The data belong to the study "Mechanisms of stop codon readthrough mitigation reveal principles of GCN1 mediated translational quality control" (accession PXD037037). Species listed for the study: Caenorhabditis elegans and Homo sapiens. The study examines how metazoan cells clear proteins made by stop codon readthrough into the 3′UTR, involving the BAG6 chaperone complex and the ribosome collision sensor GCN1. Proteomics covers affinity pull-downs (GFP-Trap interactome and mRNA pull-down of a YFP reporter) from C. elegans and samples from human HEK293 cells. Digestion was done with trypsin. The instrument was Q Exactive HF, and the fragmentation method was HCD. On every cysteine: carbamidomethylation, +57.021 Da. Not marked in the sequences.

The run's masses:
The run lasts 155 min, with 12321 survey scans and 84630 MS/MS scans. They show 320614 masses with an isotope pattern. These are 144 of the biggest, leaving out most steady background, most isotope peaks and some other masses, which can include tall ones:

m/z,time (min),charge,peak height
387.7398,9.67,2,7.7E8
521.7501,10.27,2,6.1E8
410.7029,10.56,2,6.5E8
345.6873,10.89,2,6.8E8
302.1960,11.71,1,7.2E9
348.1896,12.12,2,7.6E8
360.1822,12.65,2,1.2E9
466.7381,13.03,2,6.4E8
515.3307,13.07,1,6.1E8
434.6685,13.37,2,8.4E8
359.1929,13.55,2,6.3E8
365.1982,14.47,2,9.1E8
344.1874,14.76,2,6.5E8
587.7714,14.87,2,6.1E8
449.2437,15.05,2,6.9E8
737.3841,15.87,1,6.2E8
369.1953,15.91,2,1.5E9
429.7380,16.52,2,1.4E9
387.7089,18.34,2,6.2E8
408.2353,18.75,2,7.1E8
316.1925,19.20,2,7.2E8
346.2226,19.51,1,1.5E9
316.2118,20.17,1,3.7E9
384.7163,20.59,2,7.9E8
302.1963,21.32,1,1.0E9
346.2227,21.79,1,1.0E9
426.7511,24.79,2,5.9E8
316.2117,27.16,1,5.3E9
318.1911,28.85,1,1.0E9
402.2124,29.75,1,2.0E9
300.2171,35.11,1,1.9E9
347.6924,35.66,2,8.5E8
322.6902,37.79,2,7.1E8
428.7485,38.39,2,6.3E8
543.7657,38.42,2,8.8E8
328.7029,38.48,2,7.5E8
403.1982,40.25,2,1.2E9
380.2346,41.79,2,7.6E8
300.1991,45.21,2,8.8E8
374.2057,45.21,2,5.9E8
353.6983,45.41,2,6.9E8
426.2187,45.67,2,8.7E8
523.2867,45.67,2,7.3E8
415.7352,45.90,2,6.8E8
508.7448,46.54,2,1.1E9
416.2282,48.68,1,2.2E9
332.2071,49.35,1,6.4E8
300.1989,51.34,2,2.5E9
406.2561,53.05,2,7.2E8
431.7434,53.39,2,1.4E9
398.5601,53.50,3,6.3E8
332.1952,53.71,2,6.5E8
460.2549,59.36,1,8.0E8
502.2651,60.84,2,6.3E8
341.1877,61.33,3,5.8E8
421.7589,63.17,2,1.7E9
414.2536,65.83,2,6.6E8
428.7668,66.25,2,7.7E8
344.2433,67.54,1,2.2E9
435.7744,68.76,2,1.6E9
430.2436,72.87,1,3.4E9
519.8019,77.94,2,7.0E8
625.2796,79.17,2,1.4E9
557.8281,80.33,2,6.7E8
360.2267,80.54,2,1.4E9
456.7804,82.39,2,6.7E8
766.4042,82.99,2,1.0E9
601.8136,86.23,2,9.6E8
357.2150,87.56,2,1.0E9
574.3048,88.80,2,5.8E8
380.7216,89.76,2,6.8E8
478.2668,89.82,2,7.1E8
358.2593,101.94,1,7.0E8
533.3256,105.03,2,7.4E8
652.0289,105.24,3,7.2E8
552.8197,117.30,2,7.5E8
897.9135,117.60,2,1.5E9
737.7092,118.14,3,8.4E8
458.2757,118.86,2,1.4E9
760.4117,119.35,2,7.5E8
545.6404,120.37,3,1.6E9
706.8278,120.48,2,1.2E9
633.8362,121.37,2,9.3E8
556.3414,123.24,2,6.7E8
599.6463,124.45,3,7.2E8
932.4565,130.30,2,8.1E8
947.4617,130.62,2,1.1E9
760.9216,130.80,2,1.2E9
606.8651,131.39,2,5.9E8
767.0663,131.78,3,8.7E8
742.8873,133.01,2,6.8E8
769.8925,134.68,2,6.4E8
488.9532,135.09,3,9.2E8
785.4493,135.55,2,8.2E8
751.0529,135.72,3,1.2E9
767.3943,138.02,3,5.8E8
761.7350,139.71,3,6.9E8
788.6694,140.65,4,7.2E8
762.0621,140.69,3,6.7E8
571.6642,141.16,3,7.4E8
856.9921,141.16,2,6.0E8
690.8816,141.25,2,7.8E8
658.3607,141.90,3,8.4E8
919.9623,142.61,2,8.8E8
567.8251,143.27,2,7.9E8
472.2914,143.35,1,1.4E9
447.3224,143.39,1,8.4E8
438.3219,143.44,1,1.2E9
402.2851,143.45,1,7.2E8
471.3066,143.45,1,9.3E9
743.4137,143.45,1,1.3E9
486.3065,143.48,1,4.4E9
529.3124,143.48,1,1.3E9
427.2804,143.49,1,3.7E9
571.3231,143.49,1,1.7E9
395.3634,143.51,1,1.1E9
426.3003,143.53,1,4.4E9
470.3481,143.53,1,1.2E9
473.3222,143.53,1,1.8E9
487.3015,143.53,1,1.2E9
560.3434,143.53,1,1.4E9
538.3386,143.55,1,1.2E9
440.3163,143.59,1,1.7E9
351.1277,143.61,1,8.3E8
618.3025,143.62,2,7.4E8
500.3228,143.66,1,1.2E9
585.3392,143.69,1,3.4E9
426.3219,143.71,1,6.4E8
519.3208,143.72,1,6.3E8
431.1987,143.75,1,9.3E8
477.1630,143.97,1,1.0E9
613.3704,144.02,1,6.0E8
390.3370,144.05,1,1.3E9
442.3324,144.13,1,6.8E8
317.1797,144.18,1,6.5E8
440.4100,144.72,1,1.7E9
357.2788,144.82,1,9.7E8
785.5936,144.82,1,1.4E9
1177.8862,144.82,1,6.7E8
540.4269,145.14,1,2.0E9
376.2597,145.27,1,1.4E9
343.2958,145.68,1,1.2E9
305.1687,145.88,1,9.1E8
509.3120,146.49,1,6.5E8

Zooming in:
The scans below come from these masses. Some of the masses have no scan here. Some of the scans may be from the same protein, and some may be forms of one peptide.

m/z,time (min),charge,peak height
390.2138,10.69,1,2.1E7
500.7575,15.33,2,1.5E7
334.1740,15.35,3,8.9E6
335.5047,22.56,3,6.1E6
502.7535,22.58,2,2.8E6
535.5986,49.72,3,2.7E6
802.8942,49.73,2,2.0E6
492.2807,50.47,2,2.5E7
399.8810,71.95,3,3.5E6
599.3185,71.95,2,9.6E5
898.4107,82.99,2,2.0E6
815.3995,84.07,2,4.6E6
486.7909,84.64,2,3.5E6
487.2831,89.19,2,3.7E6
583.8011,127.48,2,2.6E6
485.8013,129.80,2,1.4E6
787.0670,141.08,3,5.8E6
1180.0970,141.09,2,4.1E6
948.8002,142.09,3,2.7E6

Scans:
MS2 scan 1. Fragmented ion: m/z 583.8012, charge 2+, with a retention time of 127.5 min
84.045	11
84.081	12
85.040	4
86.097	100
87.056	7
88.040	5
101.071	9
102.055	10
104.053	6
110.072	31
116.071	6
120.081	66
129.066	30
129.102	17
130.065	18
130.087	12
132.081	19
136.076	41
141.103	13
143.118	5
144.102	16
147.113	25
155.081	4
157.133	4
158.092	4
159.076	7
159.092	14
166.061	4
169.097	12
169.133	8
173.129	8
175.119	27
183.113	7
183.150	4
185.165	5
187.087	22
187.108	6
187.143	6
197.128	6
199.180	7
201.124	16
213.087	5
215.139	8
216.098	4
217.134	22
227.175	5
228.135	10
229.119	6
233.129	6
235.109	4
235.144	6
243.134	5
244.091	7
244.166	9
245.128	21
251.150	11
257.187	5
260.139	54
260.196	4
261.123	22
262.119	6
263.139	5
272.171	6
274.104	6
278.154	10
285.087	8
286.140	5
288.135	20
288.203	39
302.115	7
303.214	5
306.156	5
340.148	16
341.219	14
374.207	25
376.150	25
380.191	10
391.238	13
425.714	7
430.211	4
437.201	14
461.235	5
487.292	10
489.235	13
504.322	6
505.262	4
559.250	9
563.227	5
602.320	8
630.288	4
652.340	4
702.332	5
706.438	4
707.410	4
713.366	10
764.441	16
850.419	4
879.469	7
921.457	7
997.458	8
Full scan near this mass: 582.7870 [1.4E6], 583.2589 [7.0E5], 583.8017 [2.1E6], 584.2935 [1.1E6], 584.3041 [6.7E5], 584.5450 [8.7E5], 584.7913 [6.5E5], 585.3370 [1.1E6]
First choice: TWDPYIIMK (prob. 99%)
Protein: KRR1 small subunit processome component (krr-1, O16311)
Explained peaks:
- 147.113: y(1)
- 278.154: y(2)
- 391.238: y(3)
- 504.322: y(4)
- 764.441: y(6)
- 879.469: y(7)
- 288.135: b(2)
- 129.102: y(1)-H2O
- 130.087: y(1)-NH3
- 374.207: y(3)-NH3
- 487.292: y(4)-NH3
- 260.139: a(2)
- 376.150: int. DPY
- 489.235: int. DPYI
- 84.081: Imm-K-NH3
- 86.097: Imm-L/I
- 88.040: Imm-D
- 104.053: Imm-M
- 136.076: Imm-Y
- 159.092: Imm-W

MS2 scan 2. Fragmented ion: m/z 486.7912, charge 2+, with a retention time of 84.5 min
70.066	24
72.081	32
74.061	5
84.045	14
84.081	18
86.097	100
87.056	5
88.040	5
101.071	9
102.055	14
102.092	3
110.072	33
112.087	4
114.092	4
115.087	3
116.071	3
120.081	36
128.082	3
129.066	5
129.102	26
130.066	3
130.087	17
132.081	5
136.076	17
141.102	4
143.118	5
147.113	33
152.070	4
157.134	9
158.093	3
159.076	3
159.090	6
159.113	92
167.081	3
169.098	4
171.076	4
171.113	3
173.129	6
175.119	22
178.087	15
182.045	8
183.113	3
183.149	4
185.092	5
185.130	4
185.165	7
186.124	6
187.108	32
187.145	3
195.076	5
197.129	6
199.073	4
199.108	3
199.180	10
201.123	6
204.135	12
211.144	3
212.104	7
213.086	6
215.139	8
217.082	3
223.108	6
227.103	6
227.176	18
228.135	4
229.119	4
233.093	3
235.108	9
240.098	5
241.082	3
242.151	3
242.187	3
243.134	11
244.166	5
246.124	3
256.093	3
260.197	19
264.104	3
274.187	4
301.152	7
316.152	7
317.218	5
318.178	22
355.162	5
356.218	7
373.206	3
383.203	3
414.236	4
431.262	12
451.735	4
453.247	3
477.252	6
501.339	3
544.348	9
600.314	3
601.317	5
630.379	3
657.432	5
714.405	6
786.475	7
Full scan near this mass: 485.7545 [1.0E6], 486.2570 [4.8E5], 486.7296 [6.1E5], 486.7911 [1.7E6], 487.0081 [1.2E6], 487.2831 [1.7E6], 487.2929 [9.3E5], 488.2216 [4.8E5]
First choice: SVELLINGK (prob. 99%)
Protein: Probable rho GDP-dissociation inhibitor (rhi-1, Q20496)
Explained peaks:
- 147.113: y(1)
- 204.135: y(2)
- 318.178: y(3)
- 431.262: y(4)
- 544.348: y(5)
- 657.432: y(6)
- 786.475: y(7)
- 187.108: b(2)
- 316.152: b(3)
- 129.102: y(1)-H2O
- 130.087: y(1)-NH3
- 186.124: y(2)-H2O
- 301.152: y(3)-NH3
- 414.236: y(4)-NH3
- 169.098: b(2)-H2O
- 159.113: a(2)
- 199.180: int. LL-CO
- 201.123: int. VE-CO
- 215.139: int. EL-CO
- 227.176: int. LL
- 228.135: int. IN
- 229.119: int. VE
- 243.134: int. EL
- 356.218: int. ELL
- 72.081: Imm-V
- 84.045: Imm-E-H2O
- 84.081: Imm-K-NH3
- 86.097: Imm-L/I
- 87.056: Imm-N
- 102.055: Imm-E

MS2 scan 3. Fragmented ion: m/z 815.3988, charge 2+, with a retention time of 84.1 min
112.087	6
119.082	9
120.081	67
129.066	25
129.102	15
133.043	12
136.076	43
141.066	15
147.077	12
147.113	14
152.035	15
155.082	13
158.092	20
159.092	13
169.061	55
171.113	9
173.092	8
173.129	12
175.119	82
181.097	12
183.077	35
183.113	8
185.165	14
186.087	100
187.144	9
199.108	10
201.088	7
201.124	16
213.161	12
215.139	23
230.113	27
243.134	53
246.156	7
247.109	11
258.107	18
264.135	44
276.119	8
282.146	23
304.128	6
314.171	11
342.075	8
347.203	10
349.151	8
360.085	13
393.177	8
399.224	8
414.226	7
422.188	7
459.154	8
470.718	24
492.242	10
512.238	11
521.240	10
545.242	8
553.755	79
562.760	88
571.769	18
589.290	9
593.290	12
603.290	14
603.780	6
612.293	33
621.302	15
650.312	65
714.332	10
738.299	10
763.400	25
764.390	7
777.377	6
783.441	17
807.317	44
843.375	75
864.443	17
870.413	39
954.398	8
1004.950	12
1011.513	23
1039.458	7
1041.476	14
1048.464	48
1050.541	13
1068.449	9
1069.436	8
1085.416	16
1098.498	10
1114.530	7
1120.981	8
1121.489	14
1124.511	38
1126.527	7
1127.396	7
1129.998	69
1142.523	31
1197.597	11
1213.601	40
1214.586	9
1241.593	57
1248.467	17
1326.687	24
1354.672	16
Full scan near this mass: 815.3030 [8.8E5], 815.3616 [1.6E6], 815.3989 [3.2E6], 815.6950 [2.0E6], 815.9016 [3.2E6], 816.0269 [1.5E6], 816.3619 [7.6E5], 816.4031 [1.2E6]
First choice: AWRGENEPTTVIEAG (prob. 99%)
Protein: MARVEL domain-containing protein (CELE_K09G1.1, Q9XVL1)
Explained peaks:
- 147.077: y(2)
- 276.119: y(3)
- 414.226: b(3)
- 714.332: b(6)
- 843.375: b(7)
- 422.188: b(7)²⁺
- 470.718: b(8)²⁺
- 1041.476: b(9)
- 521.240: b(9)²⁺
- 1142.523: b(10)
- 571.769: b(10)²⁺
- 1241.593: b(11)
- 621.302: b(11)²⁺
- 1354.672: b(12)
- 129.066: y(2)-H2O
- 258.107: y(3)-H2O
- 512.238: b(9)-H2O²⁺
- 1124.511: b(10)-H2O
- 562.760: b(10)-H2O²⁺
- 612.293: b(11)-H2O²⁺
- 1114.530: a(10)
- 1213.601: a(11)
- 1326.687: a(12)
- 314.171: int. IEA
- 399.224: int. PTTV
- 112.087: Imm-R-NH3
- 159.092: Imm-W

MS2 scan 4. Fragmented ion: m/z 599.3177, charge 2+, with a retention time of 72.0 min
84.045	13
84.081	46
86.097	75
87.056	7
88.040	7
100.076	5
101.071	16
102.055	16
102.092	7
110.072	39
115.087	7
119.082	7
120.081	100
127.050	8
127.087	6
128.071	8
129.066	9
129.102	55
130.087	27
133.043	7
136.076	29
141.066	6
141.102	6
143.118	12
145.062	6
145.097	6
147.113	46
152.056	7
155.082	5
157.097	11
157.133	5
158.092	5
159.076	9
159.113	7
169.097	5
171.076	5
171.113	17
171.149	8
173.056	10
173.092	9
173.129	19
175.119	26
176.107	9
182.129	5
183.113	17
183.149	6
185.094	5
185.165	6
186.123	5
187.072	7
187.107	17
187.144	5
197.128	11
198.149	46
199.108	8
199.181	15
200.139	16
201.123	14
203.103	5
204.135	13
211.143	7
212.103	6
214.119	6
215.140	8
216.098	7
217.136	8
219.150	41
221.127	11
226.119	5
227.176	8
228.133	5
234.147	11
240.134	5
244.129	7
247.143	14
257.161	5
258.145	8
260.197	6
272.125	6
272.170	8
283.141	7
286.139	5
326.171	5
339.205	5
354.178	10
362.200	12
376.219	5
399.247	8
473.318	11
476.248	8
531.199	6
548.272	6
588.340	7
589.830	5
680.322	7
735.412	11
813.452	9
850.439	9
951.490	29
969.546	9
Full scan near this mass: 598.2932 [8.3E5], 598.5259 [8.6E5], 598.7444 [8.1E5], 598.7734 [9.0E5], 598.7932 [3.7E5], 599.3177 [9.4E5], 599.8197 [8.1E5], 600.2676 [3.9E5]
First choice: VFTDFDAVRK (prob. 99%)
Protein: Dynamin-1-like protein drp-1 (drp-1, Q8WQC9)
Explained peaks:
- 147.113: y(1)
- 473.318: y(4)
- 588.340: y(5)
- 735.412: y(6)
- 850.439: y(7)
- 951.490: y(8)
- 476.248: y(8)²⁺
- 247.143: b(2)
- 129.102: y(1)-H2O
- 130.087: y(1)-NH3
- 219.150: a(2)
- 286.139: int. DAV
- 84.081: Imm-K-NH3
- 88.040: Imm-D
- 120.081: Imm-F

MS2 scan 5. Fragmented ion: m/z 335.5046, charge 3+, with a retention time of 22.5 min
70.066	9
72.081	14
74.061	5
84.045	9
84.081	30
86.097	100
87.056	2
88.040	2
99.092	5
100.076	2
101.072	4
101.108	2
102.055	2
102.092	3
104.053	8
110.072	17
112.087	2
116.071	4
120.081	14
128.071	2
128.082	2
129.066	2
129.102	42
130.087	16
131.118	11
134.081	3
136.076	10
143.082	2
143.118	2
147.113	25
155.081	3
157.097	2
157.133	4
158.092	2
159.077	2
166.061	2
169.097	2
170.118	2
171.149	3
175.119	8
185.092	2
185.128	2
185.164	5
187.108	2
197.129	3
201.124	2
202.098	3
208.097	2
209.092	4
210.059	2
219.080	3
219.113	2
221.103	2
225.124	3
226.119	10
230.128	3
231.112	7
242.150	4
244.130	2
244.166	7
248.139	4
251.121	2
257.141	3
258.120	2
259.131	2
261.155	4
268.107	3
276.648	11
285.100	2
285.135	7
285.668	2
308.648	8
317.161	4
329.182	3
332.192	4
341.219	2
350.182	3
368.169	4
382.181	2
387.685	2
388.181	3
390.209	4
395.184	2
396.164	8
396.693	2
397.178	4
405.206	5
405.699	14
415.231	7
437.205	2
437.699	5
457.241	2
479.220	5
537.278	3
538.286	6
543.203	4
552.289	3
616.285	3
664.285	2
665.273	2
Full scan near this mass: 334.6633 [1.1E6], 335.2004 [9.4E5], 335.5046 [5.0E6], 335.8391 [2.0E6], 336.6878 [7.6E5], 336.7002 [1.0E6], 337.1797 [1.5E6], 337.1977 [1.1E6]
First choice: LQFHM[Oxidation]ANK (prob. 99%)
Protein: MARVEL domain-containing protein (CELE_K09G1.1, Q9XVL1)
Explained peaks:
- 147.113: y(1)
- 74.061: y(1)²⁺
- 261.155: y(2)
- 332.192: y(3)
- 616.285: y(5)
- 308.648: y(5)²⁺
- 382.181: y(6)²⁺
- 242.150: b(2)
- 129.102: y(1)-H2O
- 130.087: y(1)-NH3
- 244.130: y(2)-NH3
- 415.231: y(4)-CH4SO
- 552.289: y(5)-CH4SO
- 276.648: y(5)-CH4SO²⁺
- 350.182: y(6)-CH4SO²⁺
- 437.699: y(7)-NH3²⁺
- 225.124: b(2)-NH3
- 84.045: Imm-Q-NH3
- 84.081: Imm-K-NH3
- 86.097: Imm-L/I
- 87.056: Imm-N
- 101.072: Imm-Q
- 101.108: Imm-K
- 104.053: Imm-M
- 110.072: Imm-H
- 120.081: Imm-F

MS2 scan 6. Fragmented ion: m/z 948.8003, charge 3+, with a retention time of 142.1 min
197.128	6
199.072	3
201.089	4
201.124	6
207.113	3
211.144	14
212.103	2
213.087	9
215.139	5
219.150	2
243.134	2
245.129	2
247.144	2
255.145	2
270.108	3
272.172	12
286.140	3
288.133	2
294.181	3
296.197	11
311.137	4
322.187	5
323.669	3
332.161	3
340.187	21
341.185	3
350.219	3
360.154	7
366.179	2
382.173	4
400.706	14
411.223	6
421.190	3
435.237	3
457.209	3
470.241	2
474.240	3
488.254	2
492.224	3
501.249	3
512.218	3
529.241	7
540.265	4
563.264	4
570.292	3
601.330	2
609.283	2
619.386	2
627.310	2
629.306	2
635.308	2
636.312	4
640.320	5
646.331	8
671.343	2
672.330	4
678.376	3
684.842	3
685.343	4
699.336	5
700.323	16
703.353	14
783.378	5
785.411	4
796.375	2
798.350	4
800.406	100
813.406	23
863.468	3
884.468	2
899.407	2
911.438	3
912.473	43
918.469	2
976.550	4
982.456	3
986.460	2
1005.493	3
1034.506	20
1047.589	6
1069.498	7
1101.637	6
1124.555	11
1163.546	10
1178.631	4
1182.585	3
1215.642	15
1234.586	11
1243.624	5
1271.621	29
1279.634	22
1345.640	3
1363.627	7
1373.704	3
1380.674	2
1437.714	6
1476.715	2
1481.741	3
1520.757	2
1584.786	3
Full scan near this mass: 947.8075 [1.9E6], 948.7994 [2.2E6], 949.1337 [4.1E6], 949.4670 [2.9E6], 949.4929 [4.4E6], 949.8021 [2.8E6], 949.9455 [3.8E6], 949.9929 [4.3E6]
First choice: AYWAAHIVPDFPLEAESFPGPNYPR (prob. 99%)
Protein: Glutathione S-transferase omega (C02D5.4, D7SFI3)
Explained peaks:
- 272.172: y(2)
- 435.237: y(3)
- 646.331: y(5)
- 323.669: y(5)²⁺
- 703.353: y(6)
- 800.406: y(7)
- 400.706: y(7)²⁺
- 474.240: y(8)²⁺
- 1034.506: y(9)
- 1163.546: y(10)
- 1234.586: y(11)
- 1363.627: y(12)
- 1476.715: y(13)
- 421.190: b(3)
- 492.224: b(4)
- 563.264: b(5)
- 700.323: b(6)
- 813.406: b(7)
- 912.473: b(8)
- 1124.555: b(10)
- 1271.621: b(11)
- 636.312: b(11)²⁺
- 684.842: b(12)²⁺
- 255.145: y(2)-NH3
- 629.306: y(5)-NH3
- 783.378: y(7)-NH3
- 609.283: y(11)-NH3²⁺
- 627.310: b(11)-H2O²⁺
- 207.113: a(2)
- 672.330: a(6)
- 785.411: a(7)
- 1243.624: a(11)
- 197.128: int. VP
- 201.089: int. EA
- 211.144: int. PL
- 212.103: int. PN
- 213.087: int. PD
- 215.139: int. LE-CO
- 243.134: int. LE
- 245.129: int. FP
- 322.187: int. AHI
- 332.161: int. SFP
- 340.187: int. PLE
- 350.219: int. HIV
- 360.154: int. PDF
- 366.179: int. PGPN
- 411.223: int. PLEA
- 457.209: int. PDFP
- 529.241: int. PGPNY
- 540.265: int. PLEAE
- 570.292: int. PDFPL
- 699.336: int. PDFPLE
- 685.343: b(12)²⁺ iso1

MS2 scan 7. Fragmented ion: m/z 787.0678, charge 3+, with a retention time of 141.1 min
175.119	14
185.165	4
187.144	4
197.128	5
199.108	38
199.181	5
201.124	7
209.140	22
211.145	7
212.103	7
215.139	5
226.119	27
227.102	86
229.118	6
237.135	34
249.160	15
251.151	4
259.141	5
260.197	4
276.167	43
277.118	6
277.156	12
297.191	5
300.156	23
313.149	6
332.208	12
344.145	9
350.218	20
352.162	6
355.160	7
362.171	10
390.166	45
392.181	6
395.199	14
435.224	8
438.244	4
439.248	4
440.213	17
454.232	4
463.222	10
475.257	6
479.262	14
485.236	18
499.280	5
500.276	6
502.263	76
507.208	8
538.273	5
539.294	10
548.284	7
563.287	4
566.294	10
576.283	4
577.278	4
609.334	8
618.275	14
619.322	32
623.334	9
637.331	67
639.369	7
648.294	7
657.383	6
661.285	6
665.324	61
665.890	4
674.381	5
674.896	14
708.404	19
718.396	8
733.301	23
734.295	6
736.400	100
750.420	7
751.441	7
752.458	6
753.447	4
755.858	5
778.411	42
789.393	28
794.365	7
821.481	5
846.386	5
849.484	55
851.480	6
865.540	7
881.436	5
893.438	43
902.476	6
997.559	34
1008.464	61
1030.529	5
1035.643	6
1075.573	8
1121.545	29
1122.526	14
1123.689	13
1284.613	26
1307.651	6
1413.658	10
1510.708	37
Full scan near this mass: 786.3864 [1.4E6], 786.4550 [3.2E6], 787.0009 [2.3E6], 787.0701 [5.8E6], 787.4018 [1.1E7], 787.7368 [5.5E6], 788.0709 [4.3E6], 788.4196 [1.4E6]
First choice: HVIESAVIPEYLDDIYPETR (prob. 99%)
Protein: Glutathione S-transferase omega (C02D5.4, D7SFI3)
Explained peaks:
- 175.119: y(1)
- 276.167: y(2)
- 502.263: y(4)
- 665.324: y(5)
- 778.411: y(6)
- 893.438: y(7)
- 1008.464: y(8)
- 1121.545: y(9)
- 1284.613: y(10)
- 1413.658: y(11)
- 1510.708: y(12)
- 755.858: y(12)²⁺
- 237.135: b(2)
- 350.218: b(3)
- 479.262: b(4)
- 566.294: b(5)
- 637.331: b(6)
- 736.400: b(7)
- 849.484: b(8)
- 1075.573: b(10)
- 259.141: y(2)-NH3
- 485.236: y(4)-NH3
- 648.294: y(5)-NH3
- 332.208: b(3)-H2O
- 548.284: b(5)-H2O
- 619.322: b(6)-H2O
- 718.396: b(7)-H2O
- 209.140: a(2)
- 609.334: a(6)
- 708.404: a(7)
- 199.108: int. PE-CO
- 201.124: int. LD-CO
- 211.145: int. IP
- 227.102: int. PE
- 229.118: int. LD
- 249.160: int. YL-CO
- 277.156: int. YL
- 344.145: int. LDD
- 390.166: int. PEY
- 392.181: int. YLD
- 507.208: int. YLDD
- 618.275: int. PEYLD
- 733.301: int. PEYLDD

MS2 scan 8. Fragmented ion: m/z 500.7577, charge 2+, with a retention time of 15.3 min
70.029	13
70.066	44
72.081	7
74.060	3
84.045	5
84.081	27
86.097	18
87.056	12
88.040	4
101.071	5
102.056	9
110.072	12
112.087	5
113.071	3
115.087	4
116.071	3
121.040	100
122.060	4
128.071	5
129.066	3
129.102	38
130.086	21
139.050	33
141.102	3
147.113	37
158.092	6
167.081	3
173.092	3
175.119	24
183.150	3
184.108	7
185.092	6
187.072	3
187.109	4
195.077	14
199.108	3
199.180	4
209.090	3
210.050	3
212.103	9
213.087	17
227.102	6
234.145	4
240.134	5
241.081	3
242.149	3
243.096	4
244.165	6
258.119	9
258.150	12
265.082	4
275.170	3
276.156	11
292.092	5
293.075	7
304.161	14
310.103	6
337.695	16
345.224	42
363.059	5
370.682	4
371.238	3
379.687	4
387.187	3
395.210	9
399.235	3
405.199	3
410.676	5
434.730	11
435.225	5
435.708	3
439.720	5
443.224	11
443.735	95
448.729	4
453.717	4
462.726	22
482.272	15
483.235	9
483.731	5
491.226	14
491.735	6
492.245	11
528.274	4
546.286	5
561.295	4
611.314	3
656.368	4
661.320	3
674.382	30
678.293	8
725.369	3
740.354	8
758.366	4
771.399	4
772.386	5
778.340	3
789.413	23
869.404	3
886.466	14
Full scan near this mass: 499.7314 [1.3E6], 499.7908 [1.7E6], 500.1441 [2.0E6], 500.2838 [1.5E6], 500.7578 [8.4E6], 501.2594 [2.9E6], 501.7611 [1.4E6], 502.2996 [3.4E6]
First choice: NPDLREEK (prob. 99%)
Protein: Glutathione S-transferase omega (C02D5.4, D7SFI3)
Explained peaks:
- 147.113: y(1)
- 276.156: y(2)
- 405.199: y(3)
- 561.295: y(4)
- 674.382: y(5)
- 337.695: y(5)²⁺
- 789.413: y(6)
- 395.210: y(6)²⁺
- 886.466: y(7)
- 443.735: y(7)²⁺
- 212.103: b(2)
- 129.102: y(1)-H2O
- 130.086: y(1)-NH3
- 387.187: y(3)-H2O
- 656.368: y(5)-H2O
- 771.399: y(6)-H2O
- 772.386: y(6)-NH3
- 434.730: y(7)-H2O²⁺
- 435.225: y(7)-NH3²⁺
- 195.077: b(2)-NH3
- 310.103: b(3)-NH3
- 87.056: a(1)
- 184.108: a(2)
- 492.245: p-NH3²⁺
- 399.235: int. LRE
- 482.272: int. PDLR
- 611.314: int. PDLRE
- 740.354: int. PDLREE
- 70.066: Imm-P
- 84.045: Imm-E-H2O
- 84.081: Imm-K-NH3
- 86.097: Imm-L/I
- 88.040: Imm-D
- 102.056: Imm-E
- 112.087: Imm-R-NH3

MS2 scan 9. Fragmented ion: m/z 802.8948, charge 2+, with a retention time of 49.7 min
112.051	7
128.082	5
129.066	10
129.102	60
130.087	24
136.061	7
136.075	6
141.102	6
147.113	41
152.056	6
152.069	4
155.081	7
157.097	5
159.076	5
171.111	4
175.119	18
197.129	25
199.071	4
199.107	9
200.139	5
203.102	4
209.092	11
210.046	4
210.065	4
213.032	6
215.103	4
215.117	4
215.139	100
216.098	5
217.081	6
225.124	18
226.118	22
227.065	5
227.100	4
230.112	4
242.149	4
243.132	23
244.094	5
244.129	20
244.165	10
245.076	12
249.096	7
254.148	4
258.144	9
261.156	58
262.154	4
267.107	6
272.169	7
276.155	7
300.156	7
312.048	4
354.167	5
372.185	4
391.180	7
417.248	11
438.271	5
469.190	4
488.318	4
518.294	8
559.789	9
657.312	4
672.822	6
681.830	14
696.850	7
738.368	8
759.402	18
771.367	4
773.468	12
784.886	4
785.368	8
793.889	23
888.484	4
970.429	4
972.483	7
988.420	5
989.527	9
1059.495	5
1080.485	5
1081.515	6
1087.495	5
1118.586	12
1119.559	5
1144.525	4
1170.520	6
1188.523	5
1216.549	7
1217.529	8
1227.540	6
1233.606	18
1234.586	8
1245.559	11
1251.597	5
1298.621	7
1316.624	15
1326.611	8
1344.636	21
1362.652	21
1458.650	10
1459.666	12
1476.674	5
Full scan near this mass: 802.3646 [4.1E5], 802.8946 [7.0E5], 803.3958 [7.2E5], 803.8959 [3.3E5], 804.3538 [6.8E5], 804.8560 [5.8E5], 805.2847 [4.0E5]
First choice: EIEDETDRVTGVNK (prob. 99%)
Protein: Dynamin-1-like protein drp-1 (drp-1, Q8WQC9)
Explained peaks:
- 147.113: y(1)
- 261.156: y(2)
- 417.248: y(4)
- 518.294: y(5)
- 773.468: y(7)
- 888.484: y(8)
- 989.527: y(9)
- 1118.586: y(10)
- 559.789: y(10)²⁺
- 1233.606: y(11)
- 1362.652: y(12)
- 681.830: y(12)²⁺
- 738.368: y(13)²⁺
- 243.132: b(2)
- 988.420: b(8)
- 1087.495: b(9)
- 1188.523: b(10)
- 1245.559: b(11)
- 1344.636: b(12)
- 672.822: b(12)²⁺
- 1458.650: b(13)
- 129.102: y(1)-H2O
- 130.087: y(1)-NH3
- 244.129: y(2)-NH3
- 225.124: b(2)-H2O
- 354.167: b(3)-H2O
- 469.190: b(4)-H2O
- 970.429: b(8)-H2O
- 1170.520: b(10)-H2O
- 1227.540: b(11)-H2O
- 1326.611: b(12)-H2O
- 215.139: a(2)
- 1059.495: a(9)
- 793.889: p-H2O²⁺
- 157.097: int. GV
- 159.076: int. TG
- 199.071: int. TD-H2O
- 217.081: int. TD
- 227.065: int. ED-H2O
- 245.076: int. ED
- 258.144: int. VTG
- 372.185: int. TGVN
- 1459.666: b(13) iso1

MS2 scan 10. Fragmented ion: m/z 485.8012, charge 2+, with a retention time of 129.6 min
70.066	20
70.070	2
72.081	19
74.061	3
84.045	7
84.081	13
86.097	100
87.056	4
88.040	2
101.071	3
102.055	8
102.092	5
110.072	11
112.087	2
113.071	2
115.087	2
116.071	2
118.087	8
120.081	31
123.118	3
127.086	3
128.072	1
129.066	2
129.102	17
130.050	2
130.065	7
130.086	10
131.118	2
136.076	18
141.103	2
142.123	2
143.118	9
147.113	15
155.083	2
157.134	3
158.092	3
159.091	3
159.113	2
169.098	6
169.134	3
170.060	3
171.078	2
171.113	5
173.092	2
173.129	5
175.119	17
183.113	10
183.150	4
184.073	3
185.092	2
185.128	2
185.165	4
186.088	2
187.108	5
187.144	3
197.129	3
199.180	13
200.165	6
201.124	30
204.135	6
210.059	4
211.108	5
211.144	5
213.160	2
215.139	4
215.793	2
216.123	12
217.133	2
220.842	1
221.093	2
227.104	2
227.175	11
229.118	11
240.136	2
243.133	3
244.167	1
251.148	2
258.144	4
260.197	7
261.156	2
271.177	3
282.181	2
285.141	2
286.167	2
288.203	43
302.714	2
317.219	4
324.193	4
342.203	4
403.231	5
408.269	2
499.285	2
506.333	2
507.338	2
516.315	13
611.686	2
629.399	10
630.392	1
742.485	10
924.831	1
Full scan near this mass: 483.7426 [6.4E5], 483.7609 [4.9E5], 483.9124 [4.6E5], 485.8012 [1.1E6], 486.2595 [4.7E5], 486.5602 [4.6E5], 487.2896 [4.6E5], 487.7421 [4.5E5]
First choice: EVLILDLR (prob. 95%)
Protein: WD_REPEATS_REGION domain-containing protein (swan-2, Q93759)
Explained peaks:
- 175.119: y(1)
- 288.203: y(2)
- 403.231: y(3)
- 516.315: y(4)
- 629.399: y(5)
- 742.485: y(6)
- 229.118: b(2)
- 342.203: b(3)
- 158.092: y(1)-NH3
- 271.177: y(2)-NH3
- 499.285: y(4)-NH3
- 211.108: b(2)-H2O
- 324.193: b(3)-H2O
- 102.055: a(1)
- 201.124: a(2)
- 185.165: int. VL-CO
- 199.180: int. LI-CO
- 213.160: int. VL
- 227.175: int. LI
- 72.081: Imm-V
- 84.045: Imm-E-H2O
- 86.097: Imm-L/I
- 88.040: Imm-D
- 112.087: Imm-R-NH3

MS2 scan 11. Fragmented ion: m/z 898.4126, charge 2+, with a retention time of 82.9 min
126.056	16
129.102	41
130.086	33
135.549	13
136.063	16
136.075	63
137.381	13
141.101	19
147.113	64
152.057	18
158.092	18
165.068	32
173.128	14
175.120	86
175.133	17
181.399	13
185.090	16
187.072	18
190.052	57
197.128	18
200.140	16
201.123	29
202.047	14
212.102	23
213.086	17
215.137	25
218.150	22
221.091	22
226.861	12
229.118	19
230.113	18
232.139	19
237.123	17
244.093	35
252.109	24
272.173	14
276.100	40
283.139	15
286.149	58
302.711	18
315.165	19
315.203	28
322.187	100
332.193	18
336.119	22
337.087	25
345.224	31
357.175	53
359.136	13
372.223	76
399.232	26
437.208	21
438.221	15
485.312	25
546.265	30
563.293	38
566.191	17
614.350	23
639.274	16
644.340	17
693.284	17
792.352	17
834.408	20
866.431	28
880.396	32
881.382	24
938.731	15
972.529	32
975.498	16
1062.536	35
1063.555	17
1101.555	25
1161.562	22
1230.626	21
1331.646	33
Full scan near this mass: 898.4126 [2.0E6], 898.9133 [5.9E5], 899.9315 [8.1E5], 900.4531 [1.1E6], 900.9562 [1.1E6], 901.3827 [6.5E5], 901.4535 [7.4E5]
First choice: [Acetyl]-M[Oxidation]M[Oxidation]QTEEGTTVELGPAK (prob. 99%)
Protein: MARVEL domain-containing protein (CELE_K09G1.1, Q9XVL1)
Explained peaks:
- 147.113: y(1)
- 218.150: y(2)
- 315.203: y(3)
- 372.223: y(4)
- 485.312: y(5)
- 614.350: y(6)
- 972.529: y(10)
- 1230.626: y(12)
- 1331.646: y(13)
- 190.052: b(1)
- 337.087: b(2)
- 566.191: b(4)
- 129.102: y(1)-H2O
- 130.086: y(1)-NH3
- 200.140: y(2)-H2O
- 201.123: y(2)-NH3
- 399.232: y(8)-NH3²⁺

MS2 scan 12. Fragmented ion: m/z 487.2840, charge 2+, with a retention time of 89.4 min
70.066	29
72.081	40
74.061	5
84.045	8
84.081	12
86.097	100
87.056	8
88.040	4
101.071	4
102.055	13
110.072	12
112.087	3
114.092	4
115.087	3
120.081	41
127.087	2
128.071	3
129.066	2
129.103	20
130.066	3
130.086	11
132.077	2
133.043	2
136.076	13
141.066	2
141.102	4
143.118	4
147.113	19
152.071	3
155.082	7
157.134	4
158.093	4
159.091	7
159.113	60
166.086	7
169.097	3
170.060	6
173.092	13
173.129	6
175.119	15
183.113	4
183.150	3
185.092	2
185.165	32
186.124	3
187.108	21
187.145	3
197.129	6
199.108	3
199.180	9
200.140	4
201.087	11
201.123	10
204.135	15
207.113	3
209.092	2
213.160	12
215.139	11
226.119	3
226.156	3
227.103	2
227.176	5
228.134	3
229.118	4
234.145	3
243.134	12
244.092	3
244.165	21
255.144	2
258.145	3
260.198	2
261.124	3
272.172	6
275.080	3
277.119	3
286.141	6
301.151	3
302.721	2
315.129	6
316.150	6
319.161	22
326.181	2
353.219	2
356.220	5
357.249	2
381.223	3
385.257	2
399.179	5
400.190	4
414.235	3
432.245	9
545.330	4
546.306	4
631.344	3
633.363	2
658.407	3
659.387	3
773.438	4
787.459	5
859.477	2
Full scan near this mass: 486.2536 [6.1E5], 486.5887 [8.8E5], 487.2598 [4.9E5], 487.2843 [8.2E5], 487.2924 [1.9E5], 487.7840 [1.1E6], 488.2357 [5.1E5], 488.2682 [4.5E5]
Relative to scan 2, the neutral mass is about 0.99 Da heavier. The peaks in common include that scan's b(2), b(3), y(1) and y(2). Shifted by that mass: scan 2's y(3) to 319.161, y(4) to 432.245, y(5) to 545.330, y(6) to 658.407, y(7) to 787.459.
First choice: SVELLIN[Deamidated]GK (prob. 99%)
Protein: Probable rho GDP-dissociation inhibitor (rhi-1, Q20496)
Explained peaks:
- 147.113: y(1)
- 204.135: y(2)
- 319.161: y(3)
- 432.245: y(4)
- 545.330: y(5)
- 658.407: y(6)
- 787.459: y(7)
- 187.108: b(2)
- 316.150: b(3)
- 129.103: y(1)-H2O
- 130.086: y(1)-NH3
- 186.124: y(2)-H2O
- 301.151: y(3)-H2O
- 414.235: y(4)-H2O
- 169.097: b(2)-H2O
- 159.113: a(2)
- 286.141: int. IN[Deamidated]G
- 356.220: int. ELL
- 72.081: Imm-V
- 84.045: Imm-E-H2O
- 84.081: Imm-K-NH3
- 86.097: Imm-L/I
- 102.055: Imm-E

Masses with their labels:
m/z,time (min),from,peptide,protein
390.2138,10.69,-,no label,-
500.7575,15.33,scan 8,NPDLREEK,C02D5.4
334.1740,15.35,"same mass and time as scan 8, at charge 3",NPDLREEK,C02D5.4
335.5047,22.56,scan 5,LQFHM[Oxidation]ANK,MARVEL domain-containing protein (Q9XVL1)
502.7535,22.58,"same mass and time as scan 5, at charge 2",LQFHM[Oxidation]ANK,MARVEL domain-containing protein (Q9XVL1)
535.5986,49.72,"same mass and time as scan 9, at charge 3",EIEDETDRVTGVNK,drp-1
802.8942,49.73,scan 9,EIEDETDRVTGVNK,drp-1
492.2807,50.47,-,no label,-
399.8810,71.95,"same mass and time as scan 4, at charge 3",VFTDFDAVRK,drp-1
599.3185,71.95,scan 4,VFTDFDAVRK,drp-1
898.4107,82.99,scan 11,[Acetyl]-M[Oxidation]M[Oxidation]QTEEGTTVELGPAK,MARVEL domain-containing protein (Q9XVL1)
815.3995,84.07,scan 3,AWRGENEPTTVIEAG,MARVEL domain-containing protein (Q9XVL1)
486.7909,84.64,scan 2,SVELLINGK,rhi-1
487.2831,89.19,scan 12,SVELLIN[Deamidated]GK,rhi-1
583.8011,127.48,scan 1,TWDPYIIMK,krr-1
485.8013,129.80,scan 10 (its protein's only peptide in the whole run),EVLILDLR,swan-2 (rests on one peptide)
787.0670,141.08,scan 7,HVIESAVIPEYLDDIYPETR,C02D5.4
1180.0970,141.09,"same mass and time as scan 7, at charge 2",HVIESAVIPEYLDDIYPETR,C02D5.4
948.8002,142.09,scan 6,AYWAAHIVPDFPLEAESFPGPNYPR,C02D5.4

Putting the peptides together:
- Scans 3, 5 and 11: 3 peptides of MARVEL domain-containing protein (CELE_K09G1.1, Q9XVL1). These scans cover residues 1-16, 38-45 and 193-207 of its 211 residues.
- Scans 4 and 9: 2 peptides of Dynamin-1-like protein drp-1 (drp-1, Q8WQC9). These scans cover residues 102-125 of its 712 residues.
- Scans 6, 7 and 8: 3 peptides of Glutathione S-transferase omega (C02D5.4, D7SFI3). These scans cover residues 86-105, 141-148 and 188-212 of its 254 residues.